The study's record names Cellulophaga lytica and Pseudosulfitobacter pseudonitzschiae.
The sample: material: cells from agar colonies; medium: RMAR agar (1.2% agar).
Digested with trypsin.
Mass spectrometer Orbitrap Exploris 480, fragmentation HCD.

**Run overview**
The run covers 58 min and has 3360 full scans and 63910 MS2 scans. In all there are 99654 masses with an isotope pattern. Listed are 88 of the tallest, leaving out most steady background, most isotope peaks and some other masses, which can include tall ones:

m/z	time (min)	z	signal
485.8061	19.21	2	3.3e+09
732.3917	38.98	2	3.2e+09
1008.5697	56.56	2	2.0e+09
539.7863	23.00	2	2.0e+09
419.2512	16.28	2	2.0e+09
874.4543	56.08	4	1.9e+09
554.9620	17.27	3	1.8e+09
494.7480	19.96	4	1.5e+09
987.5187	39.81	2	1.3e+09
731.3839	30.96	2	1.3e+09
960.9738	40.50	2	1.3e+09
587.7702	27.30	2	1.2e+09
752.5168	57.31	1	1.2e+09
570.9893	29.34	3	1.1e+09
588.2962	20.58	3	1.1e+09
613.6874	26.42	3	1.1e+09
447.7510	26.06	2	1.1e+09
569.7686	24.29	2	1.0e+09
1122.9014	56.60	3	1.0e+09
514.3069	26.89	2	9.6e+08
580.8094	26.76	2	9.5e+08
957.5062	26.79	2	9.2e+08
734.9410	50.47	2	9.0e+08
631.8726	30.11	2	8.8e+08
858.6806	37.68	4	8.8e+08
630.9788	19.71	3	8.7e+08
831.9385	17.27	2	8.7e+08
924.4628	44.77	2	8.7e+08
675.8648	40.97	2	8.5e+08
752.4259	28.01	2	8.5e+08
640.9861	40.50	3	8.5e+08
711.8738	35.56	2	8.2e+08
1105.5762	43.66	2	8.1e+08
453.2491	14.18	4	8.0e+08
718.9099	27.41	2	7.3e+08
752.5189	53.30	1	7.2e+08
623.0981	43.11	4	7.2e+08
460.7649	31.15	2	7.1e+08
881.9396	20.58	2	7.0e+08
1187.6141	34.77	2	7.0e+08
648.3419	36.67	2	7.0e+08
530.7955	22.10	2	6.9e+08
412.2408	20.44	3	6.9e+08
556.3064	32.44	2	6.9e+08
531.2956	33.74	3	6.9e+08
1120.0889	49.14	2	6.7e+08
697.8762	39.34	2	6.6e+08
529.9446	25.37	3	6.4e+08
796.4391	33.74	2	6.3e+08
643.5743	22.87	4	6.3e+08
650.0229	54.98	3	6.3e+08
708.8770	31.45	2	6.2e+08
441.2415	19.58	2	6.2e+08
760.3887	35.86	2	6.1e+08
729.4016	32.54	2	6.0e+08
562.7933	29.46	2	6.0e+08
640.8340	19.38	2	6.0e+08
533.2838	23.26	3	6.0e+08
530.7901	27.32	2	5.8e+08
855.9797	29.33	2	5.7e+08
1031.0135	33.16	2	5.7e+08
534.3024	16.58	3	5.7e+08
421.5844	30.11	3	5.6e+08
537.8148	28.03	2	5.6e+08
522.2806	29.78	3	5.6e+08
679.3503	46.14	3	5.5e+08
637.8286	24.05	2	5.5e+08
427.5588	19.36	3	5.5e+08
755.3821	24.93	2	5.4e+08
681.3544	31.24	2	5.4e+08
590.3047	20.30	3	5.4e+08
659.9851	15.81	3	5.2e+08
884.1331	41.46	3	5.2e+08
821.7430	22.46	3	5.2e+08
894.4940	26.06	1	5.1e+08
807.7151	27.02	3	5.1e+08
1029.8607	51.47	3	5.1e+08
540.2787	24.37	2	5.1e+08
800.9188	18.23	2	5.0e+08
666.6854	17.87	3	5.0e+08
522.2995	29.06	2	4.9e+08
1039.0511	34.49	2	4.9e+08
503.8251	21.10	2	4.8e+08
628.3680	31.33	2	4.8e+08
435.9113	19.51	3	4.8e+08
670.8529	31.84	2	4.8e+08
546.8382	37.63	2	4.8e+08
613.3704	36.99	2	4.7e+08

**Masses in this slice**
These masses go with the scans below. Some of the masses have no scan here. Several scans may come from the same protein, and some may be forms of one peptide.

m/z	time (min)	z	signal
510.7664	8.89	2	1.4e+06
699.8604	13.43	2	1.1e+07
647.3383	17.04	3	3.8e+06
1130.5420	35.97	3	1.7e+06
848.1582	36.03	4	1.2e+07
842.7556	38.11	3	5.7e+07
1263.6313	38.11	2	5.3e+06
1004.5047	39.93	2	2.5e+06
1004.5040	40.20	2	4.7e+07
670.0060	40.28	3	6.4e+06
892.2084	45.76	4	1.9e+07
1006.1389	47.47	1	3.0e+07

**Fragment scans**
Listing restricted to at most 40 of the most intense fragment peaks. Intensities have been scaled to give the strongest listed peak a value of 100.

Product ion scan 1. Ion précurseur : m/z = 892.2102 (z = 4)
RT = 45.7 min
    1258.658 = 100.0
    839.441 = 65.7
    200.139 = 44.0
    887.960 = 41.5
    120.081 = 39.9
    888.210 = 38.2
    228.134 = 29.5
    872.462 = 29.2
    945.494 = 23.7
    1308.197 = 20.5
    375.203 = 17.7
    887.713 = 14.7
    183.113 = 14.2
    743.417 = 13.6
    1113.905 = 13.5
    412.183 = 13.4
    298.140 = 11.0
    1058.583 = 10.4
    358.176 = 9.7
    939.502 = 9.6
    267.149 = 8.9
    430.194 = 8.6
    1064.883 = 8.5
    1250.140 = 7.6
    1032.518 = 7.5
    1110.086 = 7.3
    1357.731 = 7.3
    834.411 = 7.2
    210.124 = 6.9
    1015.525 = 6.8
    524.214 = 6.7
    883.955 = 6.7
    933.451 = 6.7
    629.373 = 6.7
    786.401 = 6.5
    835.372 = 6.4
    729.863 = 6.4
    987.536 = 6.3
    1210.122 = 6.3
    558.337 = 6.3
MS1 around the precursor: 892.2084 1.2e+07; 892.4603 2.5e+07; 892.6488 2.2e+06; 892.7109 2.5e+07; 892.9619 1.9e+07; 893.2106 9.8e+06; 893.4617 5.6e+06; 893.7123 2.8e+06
Identified fragments:
120.081 imm. F
200.139 a2
210.124 b2-H2O
228.134 b2
298.140 internal PAE
358.176 b3-NH3
375.203 b3
412.183 internal PAEN
430.194 internal NDTV
524.214 internal FFND
558.337 y5
629.373 y6
743.417 y7
835.372 b7-NH3
839.441 y24(3+)
872.462 y25(3+)
887.713 precursor-H2O(4+)
887.960 precursor-NH3(4+)
888.210 precursor-NH3(4+) M+1
933.451 b8-H2O
945.494 y9
987.536 y19(2+)
1015.525 y29(3+)
1032.518 b9-H2O
1058.583 y10
1110.086 y21(2+)
1210.122 y23(2+)
1250.140 y24-NH3(2+)
1258.658 y24(2+)
1308.197 y25(2+)
1357.731 y26(2+)
Top hit: QVFFNDTVVPAENMLAGRGEGFKIAMNALNVGR
Match probability: 0.90

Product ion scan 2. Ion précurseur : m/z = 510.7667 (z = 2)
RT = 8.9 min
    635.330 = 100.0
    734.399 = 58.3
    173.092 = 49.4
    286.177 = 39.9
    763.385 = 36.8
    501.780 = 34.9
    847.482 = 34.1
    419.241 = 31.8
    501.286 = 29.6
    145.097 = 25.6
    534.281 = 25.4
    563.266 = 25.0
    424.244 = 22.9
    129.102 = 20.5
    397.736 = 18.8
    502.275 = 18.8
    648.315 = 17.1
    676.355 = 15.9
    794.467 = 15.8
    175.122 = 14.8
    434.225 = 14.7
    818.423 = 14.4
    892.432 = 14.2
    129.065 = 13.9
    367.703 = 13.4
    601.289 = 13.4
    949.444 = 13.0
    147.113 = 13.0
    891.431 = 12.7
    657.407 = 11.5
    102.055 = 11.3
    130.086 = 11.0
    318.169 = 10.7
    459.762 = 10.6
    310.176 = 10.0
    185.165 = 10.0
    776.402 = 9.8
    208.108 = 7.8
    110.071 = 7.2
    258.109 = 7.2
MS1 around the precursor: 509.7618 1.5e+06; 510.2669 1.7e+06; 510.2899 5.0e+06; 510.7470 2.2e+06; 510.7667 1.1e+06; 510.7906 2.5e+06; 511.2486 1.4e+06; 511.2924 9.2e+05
Identified fragments:
102.055 imm. E
129.102 y1-H2O
130.086 y1-NH3
147.113 y1
648.315 y6
818.423 y8
Top hit: TTAVLSEDGK
Match probability: 0.90
Another precursor seems to contribute: AGESIESAEK, charge 2, m/z 510.75; its peaks: b2 129.065, b3 258.109, y4 434.225, y5 563.266, y6 676.355, y7 763.385, y8 892.432, y9 949.444

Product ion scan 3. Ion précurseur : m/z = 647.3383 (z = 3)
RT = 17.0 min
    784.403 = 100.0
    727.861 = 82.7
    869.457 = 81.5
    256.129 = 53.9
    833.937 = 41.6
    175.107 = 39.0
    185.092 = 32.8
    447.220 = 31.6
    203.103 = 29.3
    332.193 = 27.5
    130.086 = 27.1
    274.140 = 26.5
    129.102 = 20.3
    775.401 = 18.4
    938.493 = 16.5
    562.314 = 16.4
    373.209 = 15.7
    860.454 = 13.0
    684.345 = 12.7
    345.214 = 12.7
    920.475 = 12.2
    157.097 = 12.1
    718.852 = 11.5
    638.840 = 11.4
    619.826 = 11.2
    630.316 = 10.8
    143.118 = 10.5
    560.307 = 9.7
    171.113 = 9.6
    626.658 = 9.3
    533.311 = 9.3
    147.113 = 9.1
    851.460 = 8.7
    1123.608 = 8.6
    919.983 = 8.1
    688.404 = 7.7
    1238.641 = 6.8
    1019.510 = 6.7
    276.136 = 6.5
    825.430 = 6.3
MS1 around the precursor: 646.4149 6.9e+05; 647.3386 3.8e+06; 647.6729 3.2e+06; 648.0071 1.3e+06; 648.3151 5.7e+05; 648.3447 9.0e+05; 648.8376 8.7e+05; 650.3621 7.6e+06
Identified fragments:
129.102 y1-H2O
130.086 y1-NH3
143.118 internal AV-CO
147.113 y1
171.113 internal AV
175.107 a2
185.092 b2-H2O
203.103 b2
256.129 b3-H2O
274.140 b3
332.193 y3
345.214 a4
373.209 b4
447.220 y4
560.307 y5
562.314 y10(2+)
619.826 y11(2+)
684.345 y12(2+)
688.404 y6
718.852 y13-H2O(2+)
727.861 y13(2+)
775.401 y14-H2O(2+)
784.403 y14(2+)
825.430 y15-NH3(2+)
833.937 y15(2+)
851.460 y7
860.454 y16-H2O(2+)
869.457 y16(2+)
919.983 y17(2+)
938.493 y8
1123.608 y10
1238.641 y11
Top hit: TTAVLSEDGKSYKIN[Deamidated]GQK
Match probability: 0.99

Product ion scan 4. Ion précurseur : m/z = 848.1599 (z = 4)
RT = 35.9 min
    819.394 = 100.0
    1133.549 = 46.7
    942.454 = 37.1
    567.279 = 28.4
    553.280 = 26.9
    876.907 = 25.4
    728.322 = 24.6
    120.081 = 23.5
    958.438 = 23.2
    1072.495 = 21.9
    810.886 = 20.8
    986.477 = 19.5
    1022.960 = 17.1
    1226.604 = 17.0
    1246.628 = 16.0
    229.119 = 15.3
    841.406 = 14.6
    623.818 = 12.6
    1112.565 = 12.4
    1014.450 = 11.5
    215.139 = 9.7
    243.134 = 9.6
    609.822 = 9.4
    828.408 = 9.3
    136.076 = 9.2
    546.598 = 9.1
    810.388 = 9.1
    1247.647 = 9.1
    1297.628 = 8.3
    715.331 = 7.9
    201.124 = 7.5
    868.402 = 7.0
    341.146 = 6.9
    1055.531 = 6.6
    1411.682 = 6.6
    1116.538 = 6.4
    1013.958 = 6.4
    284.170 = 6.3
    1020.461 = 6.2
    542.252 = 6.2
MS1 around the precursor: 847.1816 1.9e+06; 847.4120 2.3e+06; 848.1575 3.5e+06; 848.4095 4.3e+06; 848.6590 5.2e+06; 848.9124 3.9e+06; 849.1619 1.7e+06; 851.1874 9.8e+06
Identified fragments:
120.081 imm. F
136.076 imm. Y
201.124 internal VE-CO
215.139 a2
229.119 internal VE
243.134 b2
284.170 y2
341.146 internal PEN
542.252 y4
546.598 y15(3+)
567.279 b10(2+)
623.818 b11(2+)
715.331 b6
728.322 y6
810.886 b14-NH3(2+)
828.408 b7
841.406 y7
868.402 b15-NH3(2+)
942.454 y8
958.438 y17(2+)
986.477 b9
1013.958 y18-H2O(2+)
1014.450 y18-NH3(2+)
1022.960 y18(2+)
1055.531 y9
1072.495 y19(2+)
1112.565 y10
1133.549 b10
1226.604 y11
1246.628 b11
1297.628 y12
1411.682 y13
Top hit: IEDDKNITGFIVEYDPENANGITLGEEEHK
Match probability: 0.99

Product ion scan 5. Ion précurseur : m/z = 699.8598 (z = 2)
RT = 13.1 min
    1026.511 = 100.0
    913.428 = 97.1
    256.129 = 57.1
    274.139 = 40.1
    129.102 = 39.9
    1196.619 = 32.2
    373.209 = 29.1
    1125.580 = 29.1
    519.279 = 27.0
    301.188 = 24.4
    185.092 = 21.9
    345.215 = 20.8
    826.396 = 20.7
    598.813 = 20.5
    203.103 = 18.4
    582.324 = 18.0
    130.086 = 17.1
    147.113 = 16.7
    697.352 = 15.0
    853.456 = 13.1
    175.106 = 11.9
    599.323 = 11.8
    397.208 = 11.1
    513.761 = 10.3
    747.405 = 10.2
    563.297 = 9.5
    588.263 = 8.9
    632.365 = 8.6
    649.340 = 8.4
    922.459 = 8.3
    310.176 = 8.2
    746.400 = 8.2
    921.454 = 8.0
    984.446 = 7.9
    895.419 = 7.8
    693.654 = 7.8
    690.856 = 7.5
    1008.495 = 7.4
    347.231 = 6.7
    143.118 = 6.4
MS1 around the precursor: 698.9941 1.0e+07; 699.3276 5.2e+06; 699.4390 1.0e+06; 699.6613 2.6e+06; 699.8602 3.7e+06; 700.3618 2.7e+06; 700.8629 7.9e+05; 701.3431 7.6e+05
Relative to scan 2, the neutral mass is about 378.19 Da heavier. Recurring here: scan 2's y1. Moved by the same mass: that scan's y6 to 1026.511 (y9 here), y8 to 1196.619 (y11 here).
Identified fragments:
129.102 y1-H2O
130.086 y1-NH3
147.113 y1
175.106 a2
185.092 b2-H2O
203.103 b2
256.129 b3-H2O
274.139 b3
310.176 y2
345.215 a4
373.209 b4
397.208 y3
513.761 y9(2+)
563.297 y10(2+)
582.324 y5
598.813 y11(2+)
649.340 y12(2+)
690.856 precursor-H2O(2+)
697.352 y6
826.396 y7
895.419 y8-H2O
913.428 y8
1008.495 y9-H2O
1026.511 y9
1125.580 y10
1196.619 y11
Top hit: TTAVLSEDGKSYK
Match probability: 0.99

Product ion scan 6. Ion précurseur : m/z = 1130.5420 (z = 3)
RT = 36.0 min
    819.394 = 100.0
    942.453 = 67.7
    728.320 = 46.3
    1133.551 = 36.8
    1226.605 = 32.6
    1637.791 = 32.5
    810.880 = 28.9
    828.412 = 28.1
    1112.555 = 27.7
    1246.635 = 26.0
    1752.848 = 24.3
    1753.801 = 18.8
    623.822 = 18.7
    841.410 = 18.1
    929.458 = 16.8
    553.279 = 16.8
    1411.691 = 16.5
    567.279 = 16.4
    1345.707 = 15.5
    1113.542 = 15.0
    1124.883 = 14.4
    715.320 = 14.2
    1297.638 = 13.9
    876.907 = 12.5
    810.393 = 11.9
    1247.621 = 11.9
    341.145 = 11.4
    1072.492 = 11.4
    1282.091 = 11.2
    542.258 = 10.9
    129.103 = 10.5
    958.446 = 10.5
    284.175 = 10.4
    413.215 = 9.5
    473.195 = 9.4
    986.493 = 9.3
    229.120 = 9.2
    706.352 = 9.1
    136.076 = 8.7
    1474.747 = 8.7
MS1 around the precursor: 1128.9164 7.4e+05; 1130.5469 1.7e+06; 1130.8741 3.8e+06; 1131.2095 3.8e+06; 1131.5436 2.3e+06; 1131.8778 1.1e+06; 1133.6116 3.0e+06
The same neutral mass as scan 4, at another charge and at about the same time. The peaks in common include scan 4's y7, y8, y10, y11, y12, y13, y17(2+) and y19(2+).
Identified fragments:
129.103 y1-H2O
136.076 imm. Y
229.120 internal VE
284.175 y2
341.145 internal PEN
413.215 y3
473.195 b4
542.258 y4
567.279 b10(2+)
623.822 b11(2+)
706.352 y13(2+)
715.320 b6
728.320 y6
810.393 b7-H2O
810.880 b14-NH3(2+)
819.394 b14(2+)
828.412 b7
841.410 y7
876.907 b15(2+)
929.458 b8
942.453 y8
958.446 y17(2+)
986.493 b9
1072.492 y19(2+)
1112.555 y10
1124.883 precursor-NH3(3+)
1133.551 b10
1226.605 y11
1246.635 b11
1297.638 y12
1345.707 b12
1411.691 y13
1474.747 b13
1637.791 b14
1752.848 b15
Top hit: IEDDKNITGFIVEYDPENANGITLGEEEHK
Match probability: 0.99

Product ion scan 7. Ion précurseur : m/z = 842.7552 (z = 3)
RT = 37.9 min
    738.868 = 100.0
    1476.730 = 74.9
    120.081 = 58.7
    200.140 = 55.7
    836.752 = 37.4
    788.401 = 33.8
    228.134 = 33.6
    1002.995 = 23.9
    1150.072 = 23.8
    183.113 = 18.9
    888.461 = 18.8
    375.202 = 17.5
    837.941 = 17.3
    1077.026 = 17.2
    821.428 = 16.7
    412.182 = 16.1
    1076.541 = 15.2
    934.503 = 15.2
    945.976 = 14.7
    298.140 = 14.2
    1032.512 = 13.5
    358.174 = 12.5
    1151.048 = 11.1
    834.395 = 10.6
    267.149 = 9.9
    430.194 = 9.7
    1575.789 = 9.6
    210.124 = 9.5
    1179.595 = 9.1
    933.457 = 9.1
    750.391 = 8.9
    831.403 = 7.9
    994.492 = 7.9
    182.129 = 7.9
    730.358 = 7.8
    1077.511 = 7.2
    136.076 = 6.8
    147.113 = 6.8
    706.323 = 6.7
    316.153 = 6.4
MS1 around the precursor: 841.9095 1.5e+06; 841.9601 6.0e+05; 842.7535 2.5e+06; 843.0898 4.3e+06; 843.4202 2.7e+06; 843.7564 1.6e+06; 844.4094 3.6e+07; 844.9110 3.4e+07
Relative to scan 1, the neutral mass is about 1039.57 Da lighter. The peaks in common include that scan's b2 and b3. Moved by the same mass, divided by the ion's charge: scan 1's y24(2+) to 738.868 (y14(2+) here), y25(2+) to 788.401 (y15(2+) here), y26(2+) to 837.941 (y16(2+) here).
Identified fragments:
120.081 imm. F
147.113 y1
200.140 a2
210.124 b2-H2O
228.134 b2
298.140 internal PAE
316.153 internal DTV
358.174 b3-NH3
375.202 b3
412.182 internal PAEN
430.194 internal NDTV
730.358 y14-NH3(2+)
738.868 y14(2+)
750.391 y7
788.401 y15(2+)
821.428 y8
836.752 precursor-H2O(3+)
837.941 y16(2+)
888.461 y17(2+)
934.503 y9
945.976 y18(2+)
1002.995 y19(2+)
1032.512 b9-H2O
1150.072 y21(2+)
1179.595 y11
1476.730 y14
1575.789 y15
Top hit: QVFFNDTVVPAENMLAGRGEGFK
Match probability: 0.99

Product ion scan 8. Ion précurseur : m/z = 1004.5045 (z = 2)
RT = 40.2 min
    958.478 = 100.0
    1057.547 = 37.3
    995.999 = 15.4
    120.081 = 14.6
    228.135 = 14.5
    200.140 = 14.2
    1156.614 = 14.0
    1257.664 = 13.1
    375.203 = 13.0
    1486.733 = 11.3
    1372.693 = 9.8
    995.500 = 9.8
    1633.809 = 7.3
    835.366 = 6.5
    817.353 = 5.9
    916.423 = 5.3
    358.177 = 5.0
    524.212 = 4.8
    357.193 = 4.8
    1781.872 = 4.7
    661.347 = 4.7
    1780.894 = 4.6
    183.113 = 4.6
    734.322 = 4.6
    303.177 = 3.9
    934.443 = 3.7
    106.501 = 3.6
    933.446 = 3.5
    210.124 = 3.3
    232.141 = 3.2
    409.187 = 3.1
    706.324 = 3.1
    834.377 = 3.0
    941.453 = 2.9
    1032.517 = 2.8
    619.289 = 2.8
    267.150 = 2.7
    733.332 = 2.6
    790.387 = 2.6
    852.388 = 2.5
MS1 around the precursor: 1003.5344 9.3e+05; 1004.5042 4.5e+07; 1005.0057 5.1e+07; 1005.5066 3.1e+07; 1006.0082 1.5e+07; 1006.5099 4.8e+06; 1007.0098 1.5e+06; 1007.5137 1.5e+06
Compared with scan 7, this peptide measures about 518.25 Da lighter. Shared peaks include that scan's b2 and b3. Moved by the same mass: scan 7's y7 to 232.141 (y2 here), y8 to 303.177 (y3 here), y11 to 661.347 (y6 here), y14 to 958.478 (y9 here), y15 to 1057.547 (y10 here).
Identified fragments:
120.081 imm. F
200.140 a2
210.124 b2-H2O
228.135 b2
232.141 y2
303.177 y3
357.193 b3-H2O
358.177 b3-NH3
375.203 b3
409.187 internal FFN
524.212 internal FFND
619.289 b5-NH3
661.347 y6
733.332 b6-H2O
734.322 b6-NH3
790.387 y7
834.377 b7-H2O
835.366 b7-NH3
852.388 b7
933.446 b8-H2O
934.443 b8-H2O M+1
941.453 y9-NH3
958.478 y9
995.500 precursor-H2O(2+)
995.999 precursor-H2O(2+) M+1
1032.517 b9-H2O
1057.547 y10
1156.614 y11
1257.664 y12
1372.693 y13
1486.733 y14
1633.809 y15
Top hit: QVFFNDTVVPAENMLAGR
Match probability: 0.99

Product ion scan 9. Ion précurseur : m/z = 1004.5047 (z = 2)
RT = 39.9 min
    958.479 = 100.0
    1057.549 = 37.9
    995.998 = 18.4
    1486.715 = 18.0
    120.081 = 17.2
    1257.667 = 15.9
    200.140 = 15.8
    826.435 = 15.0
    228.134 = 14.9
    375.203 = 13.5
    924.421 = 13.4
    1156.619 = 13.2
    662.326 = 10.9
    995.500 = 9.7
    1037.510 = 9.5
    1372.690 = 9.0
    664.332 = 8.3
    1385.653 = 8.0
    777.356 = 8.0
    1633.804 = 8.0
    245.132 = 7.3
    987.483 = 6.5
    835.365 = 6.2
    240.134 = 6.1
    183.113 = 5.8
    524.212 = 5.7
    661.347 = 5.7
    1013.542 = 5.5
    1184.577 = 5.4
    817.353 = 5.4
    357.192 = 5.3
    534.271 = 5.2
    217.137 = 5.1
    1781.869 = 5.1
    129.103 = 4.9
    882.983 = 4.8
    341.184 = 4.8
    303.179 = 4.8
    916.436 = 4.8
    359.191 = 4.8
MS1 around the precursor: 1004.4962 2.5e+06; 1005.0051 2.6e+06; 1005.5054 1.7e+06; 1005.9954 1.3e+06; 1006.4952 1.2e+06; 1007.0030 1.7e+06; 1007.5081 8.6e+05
The same precursor as scan 8 and at about the same time. The peaks in common include that scan's y3, y6, y9, y10, y11, y12, y13 and y15.
Identified fragments:
120.081 imm. F
200.140 a2
217.137 internal ML-CO
228.134 b2
245.132 internal ML
303.179 y3
357.192 b3-H2O
375.203 b3
524.212 internal FFND
661.347 y6
835.365 b7-NH3
958.479 y9
995.500 precursor-H2O(2+)
995.998 precursor-NH3(2+)
1057.549 y10
1156.619 y11
1257.667 y12
1372.690 y13
1633.804 y15
Top hit: QVFFNDTVVPAENMLAGR
Match probability: 0.99

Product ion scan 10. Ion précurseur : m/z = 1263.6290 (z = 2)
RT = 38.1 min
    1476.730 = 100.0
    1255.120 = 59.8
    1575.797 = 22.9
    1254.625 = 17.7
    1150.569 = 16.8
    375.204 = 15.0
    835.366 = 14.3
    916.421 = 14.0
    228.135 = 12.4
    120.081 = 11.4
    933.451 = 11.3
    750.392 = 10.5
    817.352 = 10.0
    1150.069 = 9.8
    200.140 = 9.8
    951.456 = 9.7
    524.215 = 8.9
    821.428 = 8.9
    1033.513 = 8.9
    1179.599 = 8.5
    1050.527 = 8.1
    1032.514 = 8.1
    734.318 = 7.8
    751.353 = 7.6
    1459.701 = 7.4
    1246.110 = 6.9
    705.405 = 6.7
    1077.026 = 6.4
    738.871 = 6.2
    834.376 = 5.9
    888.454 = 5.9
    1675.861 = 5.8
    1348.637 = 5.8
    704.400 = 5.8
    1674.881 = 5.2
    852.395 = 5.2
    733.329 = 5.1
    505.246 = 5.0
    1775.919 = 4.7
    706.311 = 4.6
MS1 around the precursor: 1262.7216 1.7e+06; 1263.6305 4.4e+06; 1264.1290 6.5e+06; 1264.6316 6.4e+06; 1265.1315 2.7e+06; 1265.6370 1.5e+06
The same neutral mass as scan 7, at another charge and at about the same time. The peaks in common include scan 7's y7, y8, y11, y14, y14(2+), y15, y17(2+) and y21(2+).
Identified fragments:
120.081 imm. F
200.140 a2
228.135 b2
375.204 b3
505.246 b4-NH3
524.215 internal FFND
733.329 b6-H2O
734.318 b6-NH3
738.871 y14(2+)
750.392 y7
751.353 b6
821.428 y8
834.376 b7-H2O
835.366 b7-NH3
852.395 b7
888.454 y17(2+)
933.451 b8-H2O
951.456 b8
1032.514 b9-H2O
1033.513 b9-NH3
1050.527 b9
1150.069 y21(2+)
1150.569 y21(2+) M+1
1179.599 y11
1254.625 precursor-H2O(2+)
1255.120 precursor-NH3(2+)
1459.701 y14-NH3
1476.730 y14
1575.797 y15
1674.881 y16
1775.919 y17
Top hit: QVFFNDTVVPAENMLAGRGEGFK
Match probability: 0.90

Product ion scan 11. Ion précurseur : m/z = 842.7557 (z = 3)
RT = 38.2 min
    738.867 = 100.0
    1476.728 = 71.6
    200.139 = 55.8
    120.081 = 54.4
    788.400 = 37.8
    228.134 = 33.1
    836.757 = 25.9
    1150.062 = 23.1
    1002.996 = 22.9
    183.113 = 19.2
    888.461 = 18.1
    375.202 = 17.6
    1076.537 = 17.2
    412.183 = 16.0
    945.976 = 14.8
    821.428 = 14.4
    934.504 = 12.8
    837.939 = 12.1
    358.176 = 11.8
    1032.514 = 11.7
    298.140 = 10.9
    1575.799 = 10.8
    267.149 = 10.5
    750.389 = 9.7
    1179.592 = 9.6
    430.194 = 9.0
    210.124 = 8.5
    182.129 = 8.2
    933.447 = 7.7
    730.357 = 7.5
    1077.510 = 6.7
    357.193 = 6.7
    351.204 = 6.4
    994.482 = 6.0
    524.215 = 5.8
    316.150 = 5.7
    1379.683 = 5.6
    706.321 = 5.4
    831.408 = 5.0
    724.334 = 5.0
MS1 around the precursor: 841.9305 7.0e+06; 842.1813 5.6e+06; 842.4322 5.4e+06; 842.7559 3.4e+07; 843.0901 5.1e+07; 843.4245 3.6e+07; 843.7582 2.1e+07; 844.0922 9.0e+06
Same precursor as scan 7 and at about the same time. The peaks in common include that scan's y14(2+), y15, y15(2+), y16(2+), y17(2+), y18(2+), y19(2+) and y21(2+).
Identified fragments:
120.081 imm. F
200.139 a2
210.124 b2-H2O
228.134 b2
298.140 internal PAE
316.150 internal DTV
351.204 y3
357.193 b3-H2O
358.176 b3-NH3
375.202 b3
412.183 internal PAEN
430.194 internal NDTV
524.215 internal FFND
730.357 y14-NH3(2+)
738.867 y14(2+)
750.389 y7
788.400 y15(2+)
821.428 y8
836.757 precursor-H2O(3+)
837.939 y16(2+)
888.461 y17(2+)
933.447 b8-H2O
934.504 y9
945.976 y18(2+)
994.482 y19-NH3(2+)
1002.996 y19(2+)
1032.514 b9-H2O
1076.537 y20(2+)
1150.062 y21(2+)
1179.592 y11
1379.683 y13
1476.728 y14
1575.799 y15
Top hit: QVFFNDTVVPAENMLAGRGEGFK
Match probability: 0.99

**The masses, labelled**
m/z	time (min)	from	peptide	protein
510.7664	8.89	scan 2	TTAVLSEDGK	Butyryl-CoA dehydrogenase (F0RIL6)
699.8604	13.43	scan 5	TTAVLSEDGKSYK	Butyryl-CoA dehydrogenase (F0RIL6)
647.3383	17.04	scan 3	TTAVLSEDGKSYKIN[Deamidated]GQK	Butyryl-CoA dehydrogenase (F0RIL6)
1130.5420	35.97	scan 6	IEDDKNITGFIVEYDPENANGITLGEEEHK	Butyryl-CoA dehydrogenase (F0RIL6)
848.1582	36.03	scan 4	IEDDKNITGFIVEYDPENANGITLGEEEHK	Butyryl-CoA dehydrogenase (F0RIL6)
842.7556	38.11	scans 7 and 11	QVFFNDTVVPAENMLAGRGEGFK	Butyryl-CoA dehydrogenase (F0RIL6)
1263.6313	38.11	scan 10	QVFFNDTVVPAENMLAGRGEGFK	Butyryl-CoA dehydrogenase (F0RIL6)
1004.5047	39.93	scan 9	QVFFNDTVVPAENMLAGR	Butyryl-CoA dehydrogenase (F0RIL6)
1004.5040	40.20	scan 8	QVFFNDTVVPAENMLAGR	Butyryl-CoA dehydrogenase (F0RIL6)
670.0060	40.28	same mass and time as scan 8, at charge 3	QVFFNDTVVPAENMLAGR	Butyryl-CoA dehydrogenase (F0RIL6)
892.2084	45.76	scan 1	QVFFNDTVVPAENMLAGRGEGFKIAMNALNVGR	Butyryl-CoA dehydrogenase (F0RIL6)
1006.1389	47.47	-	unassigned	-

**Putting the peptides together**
- Scans 1, 2, 3, 4, 5, 6, 7, 8, 9, 10 and 11: 7 peptides of Butyryl-CoA dehydrogenase (Celly_2543, F0RIL6). These scans cover residues 165-182, 200-229 and 239-271 of its 602 residues.